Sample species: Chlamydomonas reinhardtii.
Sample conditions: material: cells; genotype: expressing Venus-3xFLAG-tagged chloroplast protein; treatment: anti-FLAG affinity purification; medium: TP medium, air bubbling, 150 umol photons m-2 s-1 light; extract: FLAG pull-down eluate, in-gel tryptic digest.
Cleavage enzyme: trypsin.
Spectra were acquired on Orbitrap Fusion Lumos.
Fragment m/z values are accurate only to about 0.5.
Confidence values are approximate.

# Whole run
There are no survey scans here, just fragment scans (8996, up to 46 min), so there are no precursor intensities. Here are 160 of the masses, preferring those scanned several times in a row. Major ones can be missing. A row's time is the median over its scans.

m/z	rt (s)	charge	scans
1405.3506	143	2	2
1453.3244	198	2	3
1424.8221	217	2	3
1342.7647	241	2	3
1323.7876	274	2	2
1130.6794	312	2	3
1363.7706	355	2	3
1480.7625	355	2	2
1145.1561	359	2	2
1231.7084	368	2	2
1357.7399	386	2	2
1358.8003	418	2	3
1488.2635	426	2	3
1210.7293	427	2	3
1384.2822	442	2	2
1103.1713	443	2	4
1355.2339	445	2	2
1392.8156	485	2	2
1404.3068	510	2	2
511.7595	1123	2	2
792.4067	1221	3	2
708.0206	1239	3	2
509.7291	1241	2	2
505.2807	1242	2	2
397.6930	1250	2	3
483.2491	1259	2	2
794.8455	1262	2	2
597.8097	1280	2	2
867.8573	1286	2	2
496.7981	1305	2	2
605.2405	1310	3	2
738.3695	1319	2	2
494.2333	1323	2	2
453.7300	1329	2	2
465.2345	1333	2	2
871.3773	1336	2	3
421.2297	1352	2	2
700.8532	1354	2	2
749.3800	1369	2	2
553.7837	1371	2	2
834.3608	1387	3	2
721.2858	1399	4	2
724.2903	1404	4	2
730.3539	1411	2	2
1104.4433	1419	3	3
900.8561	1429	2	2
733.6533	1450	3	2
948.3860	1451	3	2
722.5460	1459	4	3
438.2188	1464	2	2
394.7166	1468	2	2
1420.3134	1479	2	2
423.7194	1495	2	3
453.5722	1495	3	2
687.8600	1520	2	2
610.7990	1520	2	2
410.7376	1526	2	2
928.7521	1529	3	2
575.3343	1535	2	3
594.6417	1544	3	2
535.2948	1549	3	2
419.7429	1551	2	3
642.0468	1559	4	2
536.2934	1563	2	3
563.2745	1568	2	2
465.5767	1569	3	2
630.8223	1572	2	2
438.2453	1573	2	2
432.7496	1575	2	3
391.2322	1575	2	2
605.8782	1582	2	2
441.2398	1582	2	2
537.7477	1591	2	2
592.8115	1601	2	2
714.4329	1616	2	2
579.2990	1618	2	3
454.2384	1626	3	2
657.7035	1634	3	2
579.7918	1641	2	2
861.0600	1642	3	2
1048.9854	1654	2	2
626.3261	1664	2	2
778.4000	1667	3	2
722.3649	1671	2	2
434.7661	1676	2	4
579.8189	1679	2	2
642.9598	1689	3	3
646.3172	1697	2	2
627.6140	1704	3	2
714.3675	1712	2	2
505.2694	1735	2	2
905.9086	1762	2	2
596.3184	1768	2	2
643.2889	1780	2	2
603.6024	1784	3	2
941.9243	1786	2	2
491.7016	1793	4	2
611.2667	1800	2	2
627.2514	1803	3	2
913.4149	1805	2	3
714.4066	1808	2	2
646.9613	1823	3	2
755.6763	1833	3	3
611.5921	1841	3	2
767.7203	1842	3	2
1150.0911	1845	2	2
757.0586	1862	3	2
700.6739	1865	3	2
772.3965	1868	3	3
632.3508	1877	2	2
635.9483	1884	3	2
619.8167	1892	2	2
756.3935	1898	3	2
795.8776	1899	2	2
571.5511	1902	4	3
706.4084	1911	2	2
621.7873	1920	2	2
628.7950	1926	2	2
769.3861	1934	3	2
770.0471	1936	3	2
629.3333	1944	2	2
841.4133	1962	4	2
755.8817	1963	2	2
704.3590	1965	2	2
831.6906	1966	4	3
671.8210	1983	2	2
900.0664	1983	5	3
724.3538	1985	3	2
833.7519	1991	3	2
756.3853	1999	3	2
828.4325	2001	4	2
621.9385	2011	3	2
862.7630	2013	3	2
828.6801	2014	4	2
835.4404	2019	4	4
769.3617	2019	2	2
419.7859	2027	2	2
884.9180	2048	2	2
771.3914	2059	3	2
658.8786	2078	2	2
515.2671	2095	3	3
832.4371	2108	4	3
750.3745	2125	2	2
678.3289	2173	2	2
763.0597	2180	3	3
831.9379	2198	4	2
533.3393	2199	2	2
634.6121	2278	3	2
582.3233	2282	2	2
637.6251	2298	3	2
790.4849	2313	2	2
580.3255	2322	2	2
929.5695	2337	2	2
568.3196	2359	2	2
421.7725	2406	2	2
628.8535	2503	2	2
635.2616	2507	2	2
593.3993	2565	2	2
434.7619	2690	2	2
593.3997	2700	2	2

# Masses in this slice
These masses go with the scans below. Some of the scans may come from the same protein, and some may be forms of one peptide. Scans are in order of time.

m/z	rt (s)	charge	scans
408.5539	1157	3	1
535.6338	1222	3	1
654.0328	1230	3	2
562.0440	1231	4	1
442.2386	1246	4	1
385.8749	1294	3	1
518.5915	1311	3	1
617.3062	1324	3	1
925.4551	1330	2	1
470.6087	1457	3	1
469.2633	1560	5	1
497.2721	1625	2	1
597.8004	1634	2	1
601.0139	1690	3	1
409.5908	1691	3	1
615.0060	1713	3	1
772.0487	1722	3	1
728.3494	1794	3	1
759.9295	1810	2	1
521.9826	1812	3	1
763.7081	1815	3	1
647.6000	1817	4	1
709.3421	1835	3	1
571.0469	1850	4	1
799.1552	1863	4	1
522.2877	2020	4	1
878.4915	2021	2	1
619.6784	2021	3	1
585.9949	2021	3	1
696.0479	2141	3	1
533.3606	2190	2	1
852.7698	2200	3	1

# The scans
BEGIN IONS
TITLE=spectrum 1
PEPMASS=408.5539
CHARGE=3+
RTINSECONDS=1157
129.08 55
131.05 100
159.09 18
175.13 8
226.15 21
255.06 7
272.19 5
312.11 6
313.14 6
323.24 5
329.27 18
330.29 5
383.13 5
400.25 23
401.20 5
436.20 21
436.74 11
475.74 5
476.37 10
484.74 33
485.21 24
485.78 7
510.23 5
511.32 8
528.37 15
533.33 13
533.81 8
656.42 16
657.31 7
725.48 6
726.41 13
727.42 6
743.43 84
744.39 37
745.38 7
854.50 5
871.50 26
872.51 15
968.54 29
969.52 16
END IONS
Interpretation: SAPPKSQQAGPR [99%]
From: Nucleoplasmin-like domain-containing protein (CHLRE_12g551050v5, A0A2K3D658)
Explained peaks: 131.05 = a2; 743.43 = y7; 744.39 = y7 iso1; 484.74 = y9²⁺; 968.54 = y9; 871.50 = y8; 400.25 = y4; 436.20 = y8²⁺; 329.27 = y3; 159.09 = b2; 969.52 = y9 iso1; 656.42 = y6; 872.51 = y8 iso1; 528.37 = y5; 726.41 = y7-NH3; 533.33 = y10²⁺; 511.32 = y5-NH3; 175.13 = y1; 657.31 = y6 iso1; 312.11 = y3-NH3; 725.48 = y7-H2O; 727.42 = y7-NH3 iso1; 510.23 = y5-H2O; 475.74 = y9-H2O²⁺; 854.50 = y8-NH3; 401.20 = y4 iso1; 272.19 = y2

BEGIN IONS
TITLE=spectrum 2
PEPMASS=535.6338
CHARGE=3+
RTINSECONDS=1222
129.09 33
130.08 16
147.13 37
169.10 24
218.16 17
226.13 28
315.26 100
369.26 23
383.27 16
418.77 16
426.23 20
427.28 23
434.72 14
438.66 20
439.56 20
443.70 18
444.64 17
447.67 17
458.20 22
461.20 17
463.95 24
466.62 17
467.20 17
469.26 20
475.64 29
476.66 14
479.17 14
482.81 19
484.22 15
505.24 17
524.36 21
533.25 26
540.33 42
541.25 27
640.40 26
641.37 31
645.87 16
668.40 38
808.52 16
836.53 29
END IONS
Interpretation: AGSKRPAPAQTPQPAK [99%]
From: Nucleoplasmin-like domain-containing protein (CHLRE_12g551050v5, A0A2K3D658)
Explained peaks: 315.26 = y3; 540.33 = y5; 668.40 = b7; 147.13 = y1; 129.09 = b2; 641.37 = y6; 836.53 = b9; 640.40 = a7; 533.25 = b11²⁺; 524.36 = b11-H2O²⁺; 469.26 = y9²⁺; 426.23 = y4-NH3; 482.81 = b10²⁺; 218.16 = y2; 383.27 = b8²⁺; 645.87 = b13²⁺; 418.77 = b9²⁺

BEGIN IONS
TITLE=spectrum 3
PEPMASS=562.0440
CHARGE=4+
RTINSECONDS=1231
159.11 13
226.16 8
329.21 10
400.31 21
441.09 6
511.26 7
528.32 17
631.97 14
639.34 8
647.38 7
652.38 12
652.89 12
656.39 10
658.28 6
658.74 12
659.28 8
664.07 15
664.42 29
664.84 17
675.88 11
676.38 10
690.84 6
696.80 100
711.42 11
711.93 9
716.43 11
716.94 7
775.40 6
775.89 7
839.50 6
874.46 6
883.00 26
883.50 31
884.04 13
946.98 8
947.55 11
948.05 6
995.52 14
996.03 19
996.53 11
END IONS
Relative to scan 1, the neutral mass is about 1021.51 Da heavier. Recurring here: that scan's b2, y3, y4, y5 and y6. Shifted by that mass, divided by the ion's charge: scan 1's y8²⁺ to 946.98 (y17²⁺ here), y9²⁺ to 995.52 (y18²⁺ here).
Interpretation: SAPPKSQQAGPRQQQQQAGPR [99%]
From: Nucleoplasmin-like domain-containing protein (CHLRE_12g551050v5, A0A2K3D658)
Explained peaks: 696.80 = y19³⁺; 664.42 = y18³⁺; 883.00 = y16²⁺; 400.31 = y4; 528.32 = y5; 995.52 = y18²⁺; 631.97 = y17³⁺; 159.11 = b2; 711.42 = y13²⁺; 675.88 = y12²⁺; 329.21 = y3; 656.39 = y6; 946.98 = y17²⁺; 639.34 = y6-NH3; 647.38 = y11²⁺; 511.26 = y5-NH3; 775.89 = y14²⁺; 839.50 = y15²⁺

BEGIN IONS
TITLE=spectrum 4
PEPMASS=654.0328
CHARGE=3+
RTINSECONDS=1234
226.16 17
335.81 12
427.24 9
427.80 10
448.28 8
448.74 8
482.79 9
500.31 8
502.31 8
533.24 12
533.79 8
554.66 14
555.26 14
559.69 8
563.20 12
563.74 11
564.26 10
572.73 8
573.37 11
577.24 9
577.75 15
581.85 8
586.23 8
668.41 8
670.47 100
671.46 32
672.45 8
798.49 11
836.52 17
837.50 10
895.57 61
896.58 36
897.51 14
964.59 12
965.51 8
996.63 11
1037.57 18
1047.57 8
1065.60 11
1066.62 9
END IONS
Relative to scan 2, this peptide measures about 355.20 Da heavier. The peaks in common include scan 2's b7, b9, b10²⁺ and b11²⁺. Moved by the same mass: scan 2's y1 to 502.31 (y4 here), y2 to 573.37 (y5 here), y3 to 670.47 (y6 here), y5 to 895.57 (y8 here), y6 to 996.63 (y9 here).
Interpretation: AGSKRPAPAQTPQPAKAQR [99%]
From: Nucleoplasmin-like domain-containing protein (CHLRE_12g551050v5, A0A2K3D658)
Explained peaks: 670.47 = y6; 895.57 = y8; 896.58 = y8 iso1; 671.46 = y6 iso1; 836.52 = b9; 335.81 = y6²⁺; 964.59 = b10; 533.24 = b11²⁺; 563.20 = y10²⁺; 1065.60 = b11; 573.37 = y5; 798.49 = y7; 996.63 = y9; 837.50 = b9 iso1; 482.79 = b10²⁺; 1066.62 = b11 iso1; 581.85 = b12²⁺; 448.28 = y8²⁺; 502.31 = y4; 668.41 = b7; 965.51 = b10 iso1; 500.31 = b5; 1047.57 = b11-H2O; 572.73 = b12-H2O²⁺

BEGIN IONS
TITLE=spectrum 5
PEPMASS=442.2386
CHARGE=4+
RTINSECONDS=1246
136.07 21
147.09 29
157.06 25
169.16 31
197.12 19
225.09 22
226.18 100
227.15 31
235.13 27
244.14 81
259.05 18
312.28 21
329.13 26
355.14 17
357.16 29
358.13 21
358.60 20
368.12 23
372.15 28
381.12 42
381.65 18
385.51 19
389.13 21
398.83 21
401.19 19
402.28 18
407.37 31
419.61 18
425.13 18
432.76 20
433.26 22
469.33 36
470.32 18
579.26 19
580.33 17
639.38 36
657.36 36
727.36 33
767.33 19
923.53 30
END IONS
Interpretation: AKEEAADKPVEEPKPK [99%]
From: RCC1-like domain-containing protein (CHLRE_12g498450v5, A8JGJ7)
Explained peaks: 226.18 = y2-H2O; 244.14 = y2; 469.33 = y4; 727.36 = y6; 923.53 = y8; 147.09 = y1; 372.15 = y3; 235.13 = y4²⁺; 329.13 = b3; 433.26 = b12³⁺; 358.60 = b7²⁺

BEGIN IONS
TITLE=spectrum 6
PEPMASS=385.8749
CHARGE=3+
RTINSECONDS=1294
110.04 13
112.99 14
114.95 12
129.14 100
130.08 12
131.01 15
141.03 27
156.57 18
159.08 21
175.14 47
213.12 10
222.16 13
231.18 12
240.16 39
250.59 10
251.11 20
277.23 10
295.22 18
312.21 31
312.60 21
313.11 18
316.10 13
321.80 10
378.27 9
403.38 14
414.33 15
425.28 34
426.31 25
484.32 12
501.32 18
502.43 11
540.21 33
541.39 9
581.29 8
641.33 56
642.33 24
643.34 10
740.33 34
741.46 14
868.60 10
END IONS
Interpretation: TGEKVTDLHR [99%]
From: isoleucine--tRNA ligase (CHLRE_16g651750v5, A8J9F3)
Explained peaks: 641.33 = y5; 175.14 = y1; 425.28 = y3; 740.33 = y6; 540.21 = y4; 312.21 = y2; 141.03 = b2-H2O; 642.33 = y5 iso1; 159.08 = b2; 156.57 = y2²⁺; 131.01 = a2; 741.46 = y6 iso1; 110.04 = imm. H; 868.60 = y7; 213.12 = y3²⁺; 541.39 = y4 iso1

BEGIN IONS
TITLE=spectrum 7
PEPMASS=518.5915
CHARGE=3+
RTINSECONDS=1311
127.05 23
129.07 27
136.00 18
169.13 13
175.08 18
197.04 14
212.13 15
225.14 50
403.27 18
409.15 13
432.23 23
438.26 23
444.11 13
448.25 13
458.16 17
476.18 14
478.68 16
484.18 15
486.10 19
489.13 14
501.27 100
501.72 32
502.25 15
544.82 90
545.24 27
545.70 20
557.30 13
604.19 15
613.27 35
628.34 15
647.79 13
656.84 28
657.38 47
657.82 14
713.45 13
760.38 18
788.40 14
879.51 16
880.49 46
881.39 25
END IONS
Interpretation: AGLSHSPVC(cam)AGGRER [99%]
From: Low-CO2 inducible protein LCIC (LciC, Q75NZ1)
Explained peaks: 501.27 = y9²⁺; 544.82 = y10²⁺; 613.27 = y11²⁺; 656.84 = y12²⁺; 129.07 = b2; 438.26 = a5 or y12³⁺; 175.08 = y1; 403.27 = y7²⁺; 628.34 = y6-NH3; 476.18 = y13³⁺; 557.30 = y5-NH3; 713.45 = y13²⁺; 448.25 = b5-H2O

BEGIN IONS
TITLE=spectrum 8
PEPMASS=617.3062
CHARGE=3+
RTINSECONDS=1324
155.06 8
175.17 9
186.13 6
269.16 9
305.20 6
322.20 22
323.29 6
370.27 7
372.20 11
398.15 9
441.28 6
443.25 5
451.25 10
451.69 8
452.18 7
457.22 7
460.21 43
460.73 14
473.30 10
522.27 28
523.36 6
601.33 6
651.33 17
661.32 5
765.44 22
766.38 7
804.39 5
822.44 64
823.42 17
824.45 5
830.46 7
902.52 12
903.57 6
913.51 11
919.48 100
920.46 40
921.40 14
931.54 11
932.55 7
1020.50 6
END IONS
Interpretation: GGKETKGTATPGNEAEFR [99%]
From: Nucleoplasmin-like domain-containing protein (CHLRE_12g551050v5, A0A2K3D658)
Explained peaks: 919.48 = y8; 822.44 = y7; 460.21 = y13³⁺ or y8²⁺; 920.46 = y8 iso1; 522.27 = y4; 322.20 = y2; 765.44 = y6; 823.42 = y7 iso1; 651.33 = y5; 902.52 = y8-NH3; 913.51 = b10-H2O; 372.20 = b4; 931.54 = b10; 473.30 = b5; 451.25 = y3; 175.17 = y1; 830.46 = b9; 932.55 = b10 iso1; 766.38 = y6 iso1; 457.22 = b10-H2O²⁺; 523.36 = y4 iso1; 1020.50 = y9; 305.20 = y2-NH3; 903.57 = y8-NH3 iso1; 601.33 = b6

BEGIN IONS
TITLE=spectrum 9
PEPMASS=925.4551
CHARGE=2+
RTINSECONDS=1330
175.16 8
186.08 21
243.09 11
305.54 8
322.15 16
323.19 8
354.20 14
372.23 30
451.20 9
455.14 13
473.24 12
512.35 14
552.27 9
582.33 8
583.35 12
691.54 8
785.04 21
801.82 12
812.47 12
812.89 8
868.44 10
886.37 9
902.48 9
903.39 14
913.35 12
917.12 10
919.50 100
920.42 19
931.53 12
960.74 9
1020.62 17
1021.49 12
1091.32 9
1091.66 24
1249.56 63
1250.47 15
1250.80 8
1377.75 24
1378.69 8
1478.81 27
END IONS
The same neutral mass as scan 8, at another charge and at about the same time. Recurring here: that scan's b4, b5, b10, y1, y2, y3, y8 and y9.
Interpretation: GGKETKGTATPGNEAEFR [99%]
From: Nucleoplasmin-like domain-containing protein (CHLRE_12g551050v5, A0A2K3D658)
Explained peaks: 919.50 = y8; 1249.56 = y12; 372.23 = b4; 1478.81 = y14; 1377.75 = y13; 1091.66 = y10; 920.42 = y8 iso1; 1020.62 = y9; 322.15 = y2; 1250.47 = y12 iso1; 354.20 = b4-H2O; 455.14 = b5-H2O; 1021.49 = y9 iso1; 812.47 = b9-H2O; 931.53 = b10; 473.24 = b5; 583.35 = b6-H2O; 243.09 = b3; 868.44 = y16²⁺; 451.20 = y3; 902.48 = y8-NH3; 1378.69 = y13 iso1; 175.16 = y1

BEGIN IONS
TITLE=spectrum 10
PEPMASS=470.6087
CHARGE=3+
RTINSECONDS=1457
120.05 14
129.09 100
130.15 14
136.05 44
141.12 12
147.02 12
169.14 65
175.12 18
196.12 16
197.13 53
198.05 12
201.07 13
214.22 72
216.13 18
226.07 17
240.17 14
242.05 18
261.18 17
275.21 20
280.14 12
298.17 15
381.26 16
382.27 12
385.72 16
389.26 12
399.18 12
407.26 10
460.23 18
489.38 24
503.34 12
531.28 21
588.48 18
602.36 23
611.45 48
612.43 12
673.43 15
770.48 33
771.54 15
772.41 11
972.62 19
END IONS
Interpretation: QIPVTTPAAAAKGGK [98%]
From: Nucleoplasmin-like domain-containing protein (CHLRE_12g551050v5, A0A2K3D658)
Explained peaks: 129.09 = y1-H2O; 214.22 = a2; 770.48 = y9; 602.36 = y7; 531.28 = y6; 972.62 = y11; 460.23 = y5; 242.05 = b2; 261.18 = y3; 385.72 = y9²⁺; 771.54 = y9 iso1; 673.43 = y8; 389.26 = y4; 147.02 = y1

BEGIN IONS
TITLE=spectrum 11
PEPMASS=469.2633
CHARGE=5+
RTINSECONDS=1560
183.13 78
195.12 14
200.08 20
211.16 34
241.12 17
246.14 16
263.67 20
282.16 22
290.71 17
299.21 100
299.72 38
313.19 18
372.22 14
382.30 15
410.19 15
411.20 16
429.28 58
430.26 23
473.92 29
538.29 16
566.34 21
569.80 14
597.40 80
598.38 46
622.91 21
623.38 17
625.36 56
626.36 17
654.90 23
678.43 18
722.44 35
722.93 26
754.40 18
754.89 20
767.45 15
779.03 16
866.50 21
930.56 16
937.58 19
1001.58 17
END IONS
Interpretation: SQRGPVPLAQLGHAVQRPVGM(ox)K [99%]
From: Nucleoplasmin-like domain-containing protein (CHLRE_12g551050v5, A0A2K3D658)
Explained peaks: 597.40 = a6; 429.28 = b4; 625.36 = b6; 722.44 = b7; 654.90 = y12²⁺; 430.26 = b4 iso1; 263.67 = b5²⁺; 754.89 = y14²⁺; 313.19 = b6²⁺; 1001.58 = y9; 626.36 = b6 iso1; 411.20 = b4-H2O; 930.56 = y8; 372.22 = b3; 569.80 = y10²⁺

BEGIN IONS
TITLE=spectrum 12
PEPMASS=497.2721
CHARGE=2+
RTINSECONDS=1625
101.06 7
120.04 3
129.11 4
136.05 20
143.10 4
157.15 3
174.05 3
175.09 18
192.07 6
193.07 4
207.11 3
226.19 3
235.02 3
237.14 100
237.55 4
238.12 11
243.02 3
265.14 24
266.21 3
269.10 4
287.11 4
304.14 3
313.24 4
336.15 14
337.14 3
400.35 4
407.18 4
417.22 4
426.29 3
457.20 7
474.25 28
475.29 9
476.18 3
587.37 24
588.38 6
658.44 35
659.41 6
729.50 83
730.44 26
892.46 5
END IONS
Interpretation: TYAAIGLER [99%]
From: Choice-of-anchor I domain-containing protein (CHLRE_08g359300v5, A8JGF3)
Explained peaks: 237.14 = a2; 729.50 = y7; 658.44 = y6; 474.25 = y4; 730.44 = y7 iso1; 265.14 = b2; 587.37 = y5; 136.05 = imm. Y; 175.09 = y1; 336.15 = b3; 475.29 = y4 iso1; 457.20 = y4-NH3; 659.41 = y6 iso1; 588.38 = y5 iso1; 892.46 = y8; 287.11 = y2-NH3; 417.22 = y3; 407.18 = b4; 304.14 = y2; 157.15 = y1-H2O

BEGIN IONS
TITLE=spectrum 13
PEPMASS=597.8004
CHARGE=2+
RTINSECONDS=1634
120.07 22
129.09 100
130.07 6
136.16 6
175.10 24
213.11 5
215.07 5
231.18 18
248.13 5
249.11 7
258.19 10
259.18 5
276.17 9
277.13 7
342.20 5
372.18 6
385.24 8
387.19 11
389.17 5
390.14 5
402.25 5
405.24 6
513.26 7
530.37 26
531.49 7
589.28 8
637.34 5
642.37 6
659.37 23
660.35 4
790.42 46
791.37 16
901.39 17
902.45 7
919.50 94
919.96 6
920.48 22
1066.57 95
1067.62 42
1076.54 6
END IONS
Interpretation: KEFTMPGQTR [95%]
From: Uncharacterized protein (CHLRE_08g375850v5, A0A2K3DHN5)
Explained peaks: 1066.57 = y9; 919.50 = b8; 790.42 = y7; 1067.62 = y9 iso1; 175.10 = y1; 120.07 = imm. F; 901.39 = b8-H2O; 387.19 = b3-H2O or y3-NH3; 258.19 = b2; 276.17 = y2; 405.24 = b3; 637.34 = b5

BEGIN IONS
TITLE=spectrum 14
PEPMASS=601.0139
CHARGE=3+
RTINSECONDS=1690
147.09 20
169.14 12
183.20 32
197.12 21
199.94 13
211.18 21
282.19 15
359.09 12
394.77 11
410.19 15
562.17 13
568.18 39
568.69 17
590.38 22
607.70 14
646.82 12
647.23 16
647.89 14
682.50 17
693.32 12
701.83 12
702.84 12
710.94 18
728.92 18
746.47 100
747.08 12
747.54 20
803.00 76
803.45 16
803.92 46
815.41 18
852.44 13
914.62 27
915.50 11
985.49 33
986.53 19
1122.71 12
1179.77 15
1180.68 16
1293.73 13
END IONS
Interpretation: VPLAQLGHAVQRPVGMK [99%]
From: Nucleoplasmin-like domain-containing protein (CHLRE_12g551050v5, A0A2K3D658)
Explained peaks: 746.47 = y14²⁺; 803.00 = y15²⁺; 568.18 = y16³⁺; 985.49 = y9; 914.62 = y8; 590.38 = y11²⁺; 197.12 = b2; 147.09 = y1; 710.94 = y13²⁺; 815.41 = y7; 647.23 = y12²⁺; 1179.77 = y11; 282.19 = a3; 562.17 = y10²⁺; 1122.71 = y10; 169.14 = a2; 915.50 = y8 iso1

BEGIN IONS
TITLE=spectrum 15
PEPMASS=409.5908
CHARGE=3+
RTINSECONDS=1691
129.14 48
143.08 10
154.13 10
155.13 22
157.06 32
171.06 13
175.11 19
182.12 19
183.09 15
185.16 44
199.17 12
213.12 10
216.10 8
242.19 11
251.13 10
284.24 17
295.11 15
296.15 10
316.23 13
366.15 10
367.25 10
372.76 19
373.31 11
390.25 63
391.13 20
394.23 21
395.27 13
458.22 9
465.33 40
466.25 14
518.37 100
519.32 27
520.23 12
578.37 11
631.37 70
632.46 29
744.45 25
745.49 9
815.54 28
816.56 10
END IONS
Interpretation: QALVALLKSQR [99%]
From: Nucleoplasmin-like domain-containing protein (CHLRE_12g551050v5, A0A2K3D658)
Explained peaks: 518.37 = y4; 631.37 = y5; 390.25 = y3; 465.33 = b5-H2O; 157.06 = y1-H2O or b3²⁺; 632.46 = y5 iso1; 815.54 = y7; 519.32 = y4 iso1; 744.45 = y6; 394.23 = b4-H2O; 391.13 = y3 iso1; 372.76 = y6²⁺; 182.12 = b2-H2O; 175.11 = y1; 295.11 = b3-H2O; 466.25 = b5-H2O iso1; 316.23 = y5²⁺; 578.37 = b6-H2O; 242.19 = b5²⁺; 816.56 = y7 iso1; 745.49 = y6 iso1

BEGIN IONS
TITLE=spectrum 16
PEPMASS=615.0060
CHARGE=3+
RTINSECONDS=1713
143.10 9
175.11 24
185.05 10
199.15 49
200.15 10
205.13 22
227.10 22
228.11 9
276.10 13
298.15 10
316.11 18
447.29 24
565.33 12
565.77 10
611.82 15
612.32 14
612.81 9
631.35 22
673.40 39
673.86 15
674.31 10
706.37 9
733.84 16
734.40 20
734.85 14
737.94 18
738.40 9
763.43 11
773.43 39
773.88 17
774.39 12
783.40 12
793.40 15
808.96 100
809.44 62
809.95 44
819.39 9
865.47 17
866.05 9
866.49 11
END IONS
Interpretation: LLAAESEALRAQLGGSTR [90%]
From: SAP domain-containing protein (CHLRE_15g635650v5, A0A0M5MUP5)
Explained peaks: 808.96 = y16²⁺; 199.15 = a2; 773.43 = y15²⁺; 673.40 = y13²⁺; 175.11 = y1; 227.10 = b2; 316.11 = y9³⁺; 737.94 = y14²⁺; 865.47 = y17²⁺; 276.10 = y2; 565.33 = y11²⁺; 298.15 = b3

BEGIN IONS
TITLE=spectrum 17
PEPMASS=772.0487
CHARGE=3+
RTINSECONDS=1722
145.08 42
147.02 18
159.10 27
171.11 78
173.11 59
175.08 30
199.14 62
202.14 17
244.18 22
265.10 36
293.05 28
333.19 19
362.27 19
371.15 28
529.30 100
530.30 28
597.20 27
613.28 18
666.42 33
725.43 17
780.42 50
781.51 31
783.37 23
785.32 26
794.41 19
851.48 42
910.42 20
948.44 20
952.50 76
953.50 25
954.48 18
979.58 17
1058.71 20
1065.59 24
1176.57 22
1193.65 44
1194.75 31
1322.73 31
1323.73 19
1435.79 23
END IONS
Interpretation: VVYESGDELEQLTANHPVASR [99%]
From: Choice-of-anchor I domain-containing protein (CHLRE_08g359300v5, A8JGF3)
Explained peaks: 529.30 = y5; 171.11 = a2; 952.50 = y9; 199.14 = b2; 780.42 = y7; 1193.65 = y11; 851.48 = y8; 265.10 = y5²⁺; 666.42 = y6; 781.51 = y7 iso1; 1322.73 = y12; 1194.75 = y11 iso1; 175.08 = y1; 530.30 = y5 iso1; 597.20 = y11²⁺; 953.50 = y9 iso1; 1065.59 = y10; 783.37 = y14²⁺; 1435.79 = y13; 1176.57 = y11-NH3; 244.18 = y2-H2O; 1058.71 = y19²⁺; 333.19 = y3; 1323.73 = y12 iso1; 362.27 = b3

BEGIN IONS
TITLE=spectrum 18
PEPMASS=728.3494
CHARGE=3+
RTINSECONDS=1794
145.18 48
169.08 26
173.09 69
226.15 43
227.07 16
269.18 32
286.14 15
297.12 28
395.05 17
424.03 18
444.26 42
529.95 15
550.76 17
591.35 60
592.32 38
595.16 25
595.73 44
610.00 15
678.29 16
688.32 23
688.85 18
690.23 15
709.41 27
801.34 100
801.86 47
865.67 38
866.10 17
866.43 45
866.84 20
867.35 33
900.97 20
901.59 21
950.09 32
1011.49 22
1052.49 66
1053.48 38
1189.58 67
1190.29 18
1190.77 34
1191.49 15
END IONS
Interpretation: TALPAGAPESVHWC(cam)DFPATR [99%]
From: isoleucine--tRNA ligase (CHLRE_16g651750v5, A8J9F3)
Explained peaks: 801.34 = y13²⁺; 173.09 = b2; 1189.58 = y9; 1052.49 = y8; 591.35 = y5; 145.18 = a2; 866.43 = y7; 444.26 = y4; 1053.48 = y8 iso1; 865.67 = y15²⁺; 595.16 = y9²⁺ or y16-H2O³⁺; 688.32 = y11²⁺ or y6-H2O; 900.97 = y16²⁺; 286.14 = b3

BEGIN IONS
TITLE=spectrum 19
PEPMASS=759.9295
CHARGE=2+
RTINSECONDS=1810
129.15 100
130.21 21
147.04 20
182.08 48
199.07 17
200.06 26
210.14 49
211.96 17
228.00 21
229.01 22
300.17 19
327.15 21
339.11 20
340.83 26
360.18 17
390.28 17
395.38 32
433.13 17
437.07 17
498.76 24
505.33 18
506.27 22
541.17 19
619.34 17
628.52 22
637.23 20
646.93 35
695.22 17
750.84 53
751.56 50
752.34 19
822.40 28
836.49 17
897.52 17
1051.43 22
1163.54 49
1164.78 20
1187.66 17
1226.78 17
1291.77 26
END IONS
Interpretation: QVKLDIALDQTFK [99%]
From: Nucleoplasmin-like domain-containing protein (CHLRE_12g551050v5, A0A2K3D658)
Explained peaks: 129.15 = y1-H2O; 750.84 = prec-H2O²⁺; 210.14 = b2-H2O; 1163.54 = y10; 395.38 = y3; 822.40 = y7; 1291.77 = y11; 200.06 = a2; 498.76 = b9²⁺; 506.27 = y4-NH3; 228.00 = b2; 147.04 = y1; 339.11 = b3-NH3; 505.33 = y4-H2O

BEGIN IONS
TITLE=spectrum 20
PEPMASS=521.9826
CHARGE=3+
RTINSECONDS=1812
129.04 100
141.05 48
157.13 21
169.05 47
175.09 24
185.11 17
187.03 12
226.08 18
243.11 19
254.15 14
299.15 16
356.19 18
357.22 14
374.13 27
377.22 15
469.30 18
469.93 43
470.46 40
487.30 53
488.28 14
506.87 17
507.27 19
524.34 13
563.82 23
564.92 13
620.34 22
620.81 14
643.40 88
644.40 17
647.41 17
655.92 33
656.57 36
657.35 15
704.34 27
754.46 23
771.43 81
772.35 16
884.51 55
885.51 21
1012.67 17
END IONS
Interpretation: GVPALNKLQGVLAQR [99%]
From: Heterogeneous nuclear ribonucleoprotein Q acidic domain-containing protein (CHLRE_10g437450v5, A0A2K3DAA3)
Explained peaks: 129.04 = a2; 643.40 = y6; 771.43 = y7; 884.51 = y8; 487.30 = y4; 469.93 = y13³⁺; 655.92 = y12²⁺; 704.34 = y13²⁺; 374.13 = y3; 175.09 = y1; 563.82 = y10²⁺; 620.34 = y11²⁺; 157.13 = b2; 885.51 = y8 iso1; 507.27 = y9²⁺; 469.30 = y4-H2O; 226.08 = a3; 356.19 = y3-H2O; 1012.67 = y9; 644.40 = y6 iso1; 772.35 = y7 iso1; 254.15 = b3; 488.28 = y4 iso1; 524.34 = a6

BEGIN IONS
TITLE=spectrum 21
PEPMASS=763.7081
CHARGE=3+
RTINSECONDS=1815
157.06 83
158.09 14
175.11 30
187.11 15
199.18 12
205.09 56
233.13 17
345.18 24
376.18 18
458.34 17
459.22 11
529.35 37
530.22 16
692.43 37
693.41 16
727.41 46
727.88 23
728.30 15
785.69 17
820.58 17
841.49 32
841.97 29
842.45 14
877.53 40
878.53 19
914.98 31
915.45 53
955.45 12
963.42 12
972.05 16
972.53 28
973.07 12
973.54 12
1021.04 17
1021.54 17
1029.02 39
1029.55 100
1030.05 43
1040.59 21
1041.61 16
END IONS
Interpretation: TMNNFLDREQYGQYALAVR [99%]
From: Desmoglein-1 (DSG1, Q02413, Homo sapiens), a common contaminant
Explained peaks: 157.06 = y1-H2O; 205.09 = a2; 915.45 = y15²⁺; 727.41 = y12²⁺; 877.53 = y8; 1029.02 = y17²⁺; 529.35 = y5; 692.43 = y6; 841.49 = y14²⁺; 175.11 = y1; 345.18 = y3; 1040.59 = y9; 878.53 = y8 iso1; 233.13 = b2; 458.34 = y4; 820.58 = y7; 530.22 = y5 iso1; 972.05 = y16²⁺; 1041.61 = y9 iso1

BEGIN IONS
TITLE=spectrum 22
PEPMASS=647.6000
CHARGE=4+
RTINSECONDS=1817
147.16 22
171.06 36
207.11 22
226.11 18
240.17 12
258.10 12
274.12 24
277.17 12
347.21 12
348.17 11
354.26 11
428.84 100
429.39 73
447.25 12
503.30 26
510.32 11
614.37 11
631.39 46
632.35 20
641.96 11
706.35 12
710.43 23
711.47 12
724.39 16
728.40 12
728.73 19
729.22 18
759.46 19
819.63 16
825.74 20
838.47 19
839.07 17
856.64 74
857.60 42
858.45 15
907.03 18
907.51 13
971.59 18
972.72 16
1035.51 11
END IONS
Interpretation: LGSFLEQHSELFEVDPKKGVSLK [99%]
From: Nucleoplasmin-like domain-containing protein (CHLRE_12g551050v5, A0A2K3D658)
Explained peaks: 428.84 = y8²⁺; 856.64 = y8; 631.39 = y6; 857.60 = y8 iso1; 171.06 = b2; 503.30 = y5; 147.16 = y1; 632.35 = y6 iso1; 825.74 = y22³⁺; 838.47 = y15²⁺; 759.46 = y7; 907.03 = y16²⁺; 971.59 = y9; 728.40 = y19³⁺; 240.17 = b3-H2O; 258.10 = b3; 347.21 = y3; 1035.51 = y18²⁺; 614.37 = y6-NH3

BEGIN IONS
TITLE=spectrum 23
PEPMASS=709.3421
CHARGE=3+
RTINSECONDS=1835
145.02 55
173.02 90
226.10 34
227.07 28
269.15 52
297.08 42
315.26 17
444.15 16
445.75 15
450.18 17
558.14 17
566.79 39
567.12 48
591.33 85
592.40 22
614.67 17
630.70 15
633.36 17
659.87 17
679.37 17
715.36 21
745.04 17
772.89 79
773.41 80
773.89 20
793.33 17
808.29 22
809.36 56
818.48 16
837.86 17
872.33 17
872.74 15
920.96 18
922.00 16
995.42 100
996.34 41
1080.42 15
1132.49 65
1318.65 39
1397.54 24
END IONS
Against scan 18, the neutral mass is about 57.02 Da lighter. Shared peaks include that scan's b2, y4 and y5. Moved by the same mass, divided by the ion's charge: scan 18's y7 to 809.36, y8 to 995.42, y9 to 1132.49, y13²⁺ to 772.89, y16²⁺ to 872.33.
Interpretation: TALPAGAPESVHWCDFPATR [99%]
From: isoleucine--tRNA ligase (CHLRE_16g651750v5, A8J9F3)
Explained peaks: 995.42 = y8; 173.02 = b2; 591.33 = y5; 772.89 = y13²⁺; 1132.49 = y9; 809.36 = y7; 145.02 = a2; 996.34 = y8 iso1; 1318.65 = y11; 566.79 = b12²⁺ or y9²⁺; 592.40 = y5 iso1; 808.29 = y14²⁺ or b9; 715.36 = y12-H2O²⁺; 920.96 = y17²⁺; 614.67 = y17³⁺; 679.37 = b8; 872.33 = y16²⁺; 444.15 = y4

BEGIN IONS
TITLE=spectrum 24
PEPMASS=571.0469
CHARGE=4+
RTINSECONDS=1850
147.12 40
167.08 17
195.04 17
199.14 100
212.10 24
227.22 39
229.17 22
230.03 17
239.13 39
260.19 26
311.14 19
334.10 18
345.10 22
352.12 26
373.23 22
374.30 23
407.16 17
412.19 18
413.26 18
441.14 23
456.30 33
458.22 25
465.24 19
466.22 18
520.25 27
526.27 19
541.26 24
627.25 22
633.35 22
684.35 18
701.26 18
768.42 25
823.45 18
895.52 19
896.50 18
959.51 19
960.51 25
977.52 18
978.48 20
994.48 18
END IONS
Interpretation: no reliable match

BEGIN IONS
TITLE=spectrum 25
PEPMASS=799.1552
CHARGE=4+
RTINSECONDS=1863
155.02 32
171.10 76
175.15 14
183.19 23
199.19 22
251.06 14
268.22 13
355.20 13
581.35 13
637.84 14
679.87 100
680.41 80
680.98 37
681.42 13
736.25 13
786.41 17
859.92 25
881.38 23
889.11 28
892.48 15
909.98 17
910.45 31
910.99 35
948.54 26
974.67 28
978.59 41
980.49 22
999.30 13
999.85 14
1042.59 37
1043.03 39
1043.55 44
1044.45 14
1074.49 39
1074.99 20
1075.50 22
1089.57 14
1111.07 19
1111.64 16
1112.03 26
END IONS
Interpretation: VVGPISGADLHGMLEM(ox)PDLRDGSNVIVTER [85%]
From: Desmoglein-1 (DSG1, Q02413, Homo sapiens), a common contaminant
Explained peaks: 679.87 = y12²⁺; 171.10 = a2; 1074.49 = y19²⁺; 910.45 = y25³⁺; 974.67 = y9; 859.92 = y15²⁺ or b25³⁺; 881.38 = y24³⁺; 980.49 = y17²⁺ or y27³⁺; 199.19 = b2; 175.15 = y1; 1089.57 = y10; 999.30 = y28³⁺

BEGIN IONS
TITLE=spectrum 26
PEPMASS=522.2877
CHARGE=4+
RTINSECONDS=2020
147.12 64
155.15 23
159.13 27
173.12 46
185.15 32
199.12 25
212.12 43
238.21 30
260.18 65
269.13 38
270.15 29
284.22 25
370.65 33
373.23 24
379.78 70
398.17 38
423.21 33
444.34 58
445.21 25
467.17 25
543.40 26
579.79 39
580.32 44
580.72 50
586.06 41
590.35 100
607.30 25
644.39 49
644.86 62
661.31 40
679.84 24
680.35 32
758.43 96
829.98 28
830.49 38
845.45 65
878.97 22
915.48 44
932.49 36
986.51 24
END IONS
Interpretation: GTATPGNEAEFRQALVALLK [99%]
From: Nucleoplasmin-like domain-containing protein (CHLRE_12g551050v5, A0A2K3D658)
Explained peaks: 260.18 = y2; 147.12 = y1; 644.86 = y11²⁺; 444.34 = y4; 580.32 = y10²⁺; 212.12 = b3-H2O; 586.06 = y16³⁺; 829.98 = y15²⁺; 159.13 = b2; 543.40 = y5; 607.30 = b12-H2O²⁺; 467.17 = b6-H2O; 679.84 = y12²⁺; 373.23 = y3; 878.97 = y16²⁺

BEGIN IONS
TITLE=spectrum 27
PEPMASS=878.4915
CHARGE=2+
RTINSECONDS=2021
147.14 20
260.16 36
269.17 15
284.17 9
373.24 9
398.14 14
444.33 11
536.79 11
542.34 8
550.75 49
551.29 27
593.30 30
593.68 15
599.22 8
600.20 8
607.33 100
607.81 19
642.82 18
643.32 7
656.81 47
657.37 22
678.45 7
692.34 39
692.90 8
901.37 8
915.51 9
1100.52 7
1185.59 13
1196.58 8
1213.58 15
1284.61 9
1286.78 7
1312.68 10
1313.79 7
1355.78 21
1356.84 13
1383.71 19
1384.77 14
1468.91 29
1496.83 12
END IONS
Against scan 26, this peptide measures about 330.15 Da lighter. Shared peaks include that scan's y1, y2, y3 and y4.
Interpretation: PGNEAEFRQALVALLK [99%]
From: Nucleoplasmin-like domain-containing protein (CHLRE_12g551050v5, A0A2K3D658)
Explained peaks: 607.33 = b11²⁺; 550.75 = b10²⁺; 656.81 = b12²⁺; 692.34 = b13²⁺; 260.16 = y2; 147.14 = y1; 1383.71 = b13; 269.17 = b3; 1213.58 = b11; 1384.77 = b13 iso1; 398.14 = b4; 1185.59 = a11; 1496.83 = b14; 444.33 = y4; 1312.68 = b12; 373.24 = y3; 901.37 = b8; 1196.58 = b11-NH3; 1100.52 = b10; 1313.79 = b12 iso1

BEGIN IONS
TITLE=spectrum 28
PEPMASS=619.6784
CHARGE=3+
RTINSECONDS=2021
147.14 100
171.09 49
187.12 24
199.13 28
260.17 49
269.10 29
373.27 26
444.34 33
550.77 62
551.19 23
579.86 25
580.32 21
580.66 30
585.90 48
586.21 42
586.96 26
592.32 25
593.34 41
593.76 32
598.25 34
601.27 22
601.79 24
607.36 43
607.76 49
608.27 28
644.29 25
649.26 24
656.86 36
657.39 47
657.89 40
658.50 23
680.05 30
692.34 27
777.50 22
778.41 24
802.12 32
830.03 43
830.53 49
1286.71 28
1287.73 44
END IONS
Relative to scan 27, the neutral mass is about 101.04 Da heavier. Recurring here: scan 27's y1, y2, y3 and y4. Shifted by that mass, divided by the ion's charge: that scan's b10²⁺ to 601.27 (b11²⁺ here), b11²⁺ to 657.89 (b12²⁺ here).
Interpretation: TPGNEAEFRQALVALLK [99%]
From: Nucleoplasmin-like domain-containing protein (CHLRE_12g551050v5, A0A2K3D658)
Explained peaks: 147.14 = y1; 171.09 = a2; 260.17 = y2; 1287.73 = y11; 830.03 = y15²⁺; 586.21 = y16³⁺; 657.89 = b12²⁺; 444.34 = y4; 680.05 = y12²⁺; 199.13 = b2; 1286.71 = a12; 373.27 = y3; 644.29 = y11²⁺; 592.32 = b11-H2O²⁺; 579.86 = y10²⁺; 649.26 = b12-H2O²⁺ or b12-NH3²⁺; 187.12 = y3²⁺; 601.27 = b11²⁺

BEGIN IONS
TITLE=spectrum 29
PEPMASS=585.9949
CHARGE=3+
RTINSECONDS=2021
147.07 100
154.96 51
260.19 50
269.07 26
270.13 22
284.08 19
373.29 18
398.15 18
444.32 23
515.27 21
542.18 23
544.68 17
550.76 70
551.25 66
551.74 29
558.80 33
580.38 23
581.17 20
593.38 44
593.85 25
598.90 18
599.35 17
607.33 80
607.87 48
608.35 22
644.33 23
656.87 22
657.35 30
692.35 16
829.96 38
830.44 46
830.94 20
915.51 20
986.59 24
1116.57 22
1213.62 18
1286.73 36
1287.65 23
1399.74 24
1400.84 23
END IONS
Same neutral mass as scan 27, at another charge and at about the same time. The peaks in common include that scan's b11, b11²⁺, b12²⁺, b13²⁺, y1, y2, y3 and y4.
Interpretation: PGNEAEFRQALVALLK [99%]
From: Nucleoplasmin-like domain-containing protein (CHLRE_12g551050v5, A0A2K3D658)
Explained peaks: 147.07 = y1; 607.33 = b11²⁺; 550.76 = b10²⁺; 154.96 = b2; 260.19 = y2; 830.44 = y15²⁺; 269.07 = b3; 644.33 = y11²⁺; 542.18 = b10-NH3²⁺ or b10-H2O²⁺; 444.32 = y4; 656.87 = b12²⁺; 515.27 = b9²⁺; 373.29 = y3; 1213.62 = b11; 398.15 = b4; 692.35 = b13²⁺

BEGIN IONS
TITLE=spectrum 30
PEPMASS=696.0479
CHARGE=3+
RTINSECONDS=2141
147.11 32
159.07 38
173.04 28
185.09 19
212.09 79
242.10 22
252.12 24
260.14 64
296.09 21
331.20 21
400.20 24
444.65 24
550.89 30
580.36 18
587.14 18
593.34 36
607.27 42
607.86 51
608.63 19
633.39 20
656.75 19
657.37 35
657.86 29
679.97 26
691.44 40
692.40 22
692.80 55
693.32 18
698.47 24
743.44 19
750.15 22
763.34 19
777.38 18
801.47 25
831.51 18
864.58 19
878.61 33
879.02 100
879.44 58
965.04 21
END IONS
The same neutral mass as scan 26, at another charge, but 2 min later. The peaks in common include that scan's b2, y1, y2, y12²⁺ and y16²⁺.
Interpretation: GTATPGNEAEFRQALVALLK [90%]
From: Nucleoplasmin-like domain-containing protein (CHLRE_12g551050v5, A0A2K3D658)
Explained peaks: 212.09 = b3-H2O; 260.14 = y2; 607.27 = b12-H2O²⁺; 159.07 = b2; 878.61 = y16²⁺; 147.11 = y1; 679.97 = y12²⁺; 801.47 = y14²⁺; 400.20 = a5 or b9²⁺; 242.10 = y2-H2O; 331.20 = b4; 763.34 = b15-H2O²⁺

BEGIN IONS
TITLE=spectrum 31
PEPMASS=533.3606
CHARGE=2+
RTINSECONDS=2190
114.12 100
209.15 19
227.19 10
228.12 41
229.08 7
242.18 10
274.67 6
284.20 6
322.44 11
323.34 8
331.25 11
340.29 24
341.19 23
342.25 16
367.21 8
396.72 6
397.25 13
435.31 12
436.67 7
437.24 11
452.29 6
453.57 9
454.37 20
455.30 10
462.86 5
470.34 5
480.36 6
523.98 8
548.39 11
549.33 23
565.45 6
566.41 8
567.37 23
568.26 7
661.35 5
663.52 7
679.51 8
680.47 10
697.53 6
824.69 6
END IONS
Interpretation: unidentified

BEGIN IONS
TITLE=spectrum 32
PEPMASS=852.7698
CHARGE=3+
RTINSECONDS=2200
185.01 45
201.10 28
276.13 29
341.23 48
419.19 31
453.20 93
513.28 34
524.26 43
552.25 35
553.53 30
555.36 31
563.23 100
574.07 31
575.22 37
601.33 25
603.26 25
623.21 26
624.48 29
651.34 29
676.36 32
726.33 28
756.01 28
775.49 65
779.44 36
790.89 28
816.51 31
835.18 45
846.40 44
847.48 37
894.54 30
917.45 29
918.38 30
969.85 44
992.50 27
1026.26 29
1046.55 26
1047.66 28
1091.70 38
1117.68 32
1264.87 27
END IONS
Interpretation: ALTPGGEYVPPEEVAEAAVLSVAMR [90%]
From: SAP domain-containing protein (CHLRE_15g635650v5, A0A0M5MUP5)
Explained peaks: 563.23 = y5; 775.49 = y7; 835.18 = y16²⁺; 185.01 = b2; 846.40 = y8; 1117.68 = y11; 676.36 = y6; 917.45 = y9; 756.01 = b15²⁺; 1046.55 = y10

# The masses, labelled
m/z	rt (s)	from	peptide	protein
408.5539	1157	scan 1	SAPPKSQQAGPR	Nucleoplasmin-like domain-containing protein (A0A2K3D658)
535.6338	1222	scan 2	AGSKRPAPAQTPQPAK	Nucleoplasmin-like domain-containing protein (A0A2K3D658)
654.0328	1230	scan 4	AGSKRPAPAQTPQPAKAQR	Nucleoplasmin-like domain-containing protein (A0A2K3D658)
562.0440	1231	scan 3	SAPPKSQQAGPRQQQQQAGPR	Nucleoplasmin-like domain-containing protein (A0A2K3D658)
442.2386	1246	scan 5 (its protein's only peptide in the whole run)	AKEEAADKPVEEPKPK	RCC1-like domain-containing protein (A8JGJ7) (rests on one peptide)
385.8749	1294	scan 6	TGEKVTDLHR	isoleucine--tRNA ligase (A8J9F3)
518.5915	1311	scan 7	AGLSHSPVC(cam)AGGRER	LciC
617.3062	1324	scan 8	GGKETKGTATPGNEAEFR	Nucleoplasmin-like domain-containing protein (A0A2K3D658)
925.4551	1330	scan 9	GGKETKGTATPGNEAEFR	Nucleoplasmin-like domain-containing protein (A0A2K3D658)
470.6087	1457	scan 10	QIPVTTPAAAAKGGK	Nucleoplasmin-like domain-containing protein (A0A2K3D658)
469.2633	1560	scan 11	SQRGPVPLAQLGHAVQRPVGM(ox)K	Nucleoplasmin-like domain-containing protein (A0A2K3D658)
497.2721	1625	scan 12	TYAAIGLER	Choice-of-anchor I domain-containing protein (A8JGF3)
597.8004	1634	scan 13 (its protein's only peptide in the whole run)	KEFTMPGQTR	Uncharacterized protein (A0A2K3DHN5) (rests on one peptide)
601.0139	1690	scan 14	VPLAQLGHAVQRPVGMK	Nucleoplasmin-like domain-containing protein (A0A2K3D658)
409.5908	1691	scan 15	QALVALLKSQR	Nucleoplasmin-like domain-containing protein (A0A2K3D658)
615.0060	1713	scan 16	LLAAESEALRAQLGGSTR	SAP domain-containing protein (A0A0M5MUP5)
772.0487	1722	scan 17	VVYESGDELEQLTANHPVASR	Choice-of-anchor I domain-containing protein (A8JGF3)
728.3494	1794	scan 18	TALPAGAPESVHWC(cam)DFPATR	isoleucine--tRNA ligase (A8J9F3)
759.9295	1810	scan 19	QVKLDIALDQTFK	Nucleoplasmin-like domain-containing protein (A0A2K3D658)
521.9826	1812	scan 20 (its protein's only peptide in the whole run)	GVPALNKLQGVLAQR	Heterogeneous nuclear ribonucleoprotein Q acidic domain-containing protein (A0A2K3DAA3) (rests on one peptide)
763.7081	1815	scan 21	TMNNFLDREQYGQYALAVR	DSG1 of Homo sapiens, a contaminant
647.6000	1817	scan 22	LGSFLEQHSELFEVDPKKGVSLK	Nucleoplasmin-like domain-containing protein (A0A2K3D658)
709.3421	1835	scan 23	TALPAGAPESVHWCDFPATR	isoleucine--tRNA ligase (A8J9F3)
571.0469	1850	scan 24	unassigned	-
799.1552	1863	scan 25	VVGPISGADLHGMLEM(ox)PDLRDGSNVIVTER	DSG1 of Homo sapiens, a contaminant
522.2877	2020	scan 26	GTATPGNEAEFRQALVALLK	Nucleoplasmin-like domain-containing protein (A0A2K3D658)
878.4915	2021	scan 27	PGNEAEFRQALVALLK	Nucleoplasmin-like domain-containing protein (A0A2K3D658)
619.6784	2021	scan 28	TPGNEAEFRQALVALLK	Nucleoplasmin-like domain-containing protein (A0A2K3D658)
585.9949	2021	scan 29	PGNEAEFRQALVALLK	Nucleoplasmin-like domain-containing protein (A0A2K3D658)
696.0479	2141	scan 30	GTATPGNEAEFRQALVALLK	Nucleoplasmin-like domain-containing protein (A0A2K3D658)
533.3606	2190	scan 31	unassigned	-
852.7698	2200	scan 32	ALTPGGEYVPPEEVAEAAVLSVAMR	SAP domain-containing protein (A0A0M5MUP5)

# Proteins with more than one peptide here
- Scans 1, 2, 3, 4, 8, 9, 10, 11, 14, 15, 19, 22, 26, 27, 28, 29 and 30: 14 peptides of Nucleoplasmin-like domain-containing protein (CHLRE_12g551050v5, A0A2K3D658). These scans cover residues 68-80, 238-256, 267-347 and 353-375 of its 382 residues.
- Scans 6, 18 and 23: 2 peptides of isoleucine--tRNA ligase (CHLRE_16g651750v5, A8J9F3). These scans cover residues 514-523 and 810-829 of its 1177 residues.
- Scans 12 and 17: 2 peptides of Choice-of-anchor I domain-containing protein (CHLRE_08g359300v5, A8JGF3). These scans cover residues 454-474 and 508-516 of its 594 residues.
- Scans 16 and 32: 2 peptides of SAP domain-containing protein (CHLRE_15g635650v5, A0A0M5MUP5). These scans cover residues 316-333 and 1332-1356 of its 2794 residues.
- Scans 21 and 25: 2 peptides of Desmoglein-1 (DSG1, Q02413, Homo sapiens), a common contaminant. These scans cover residues 220-238 and 868-897 of its 1049 residues.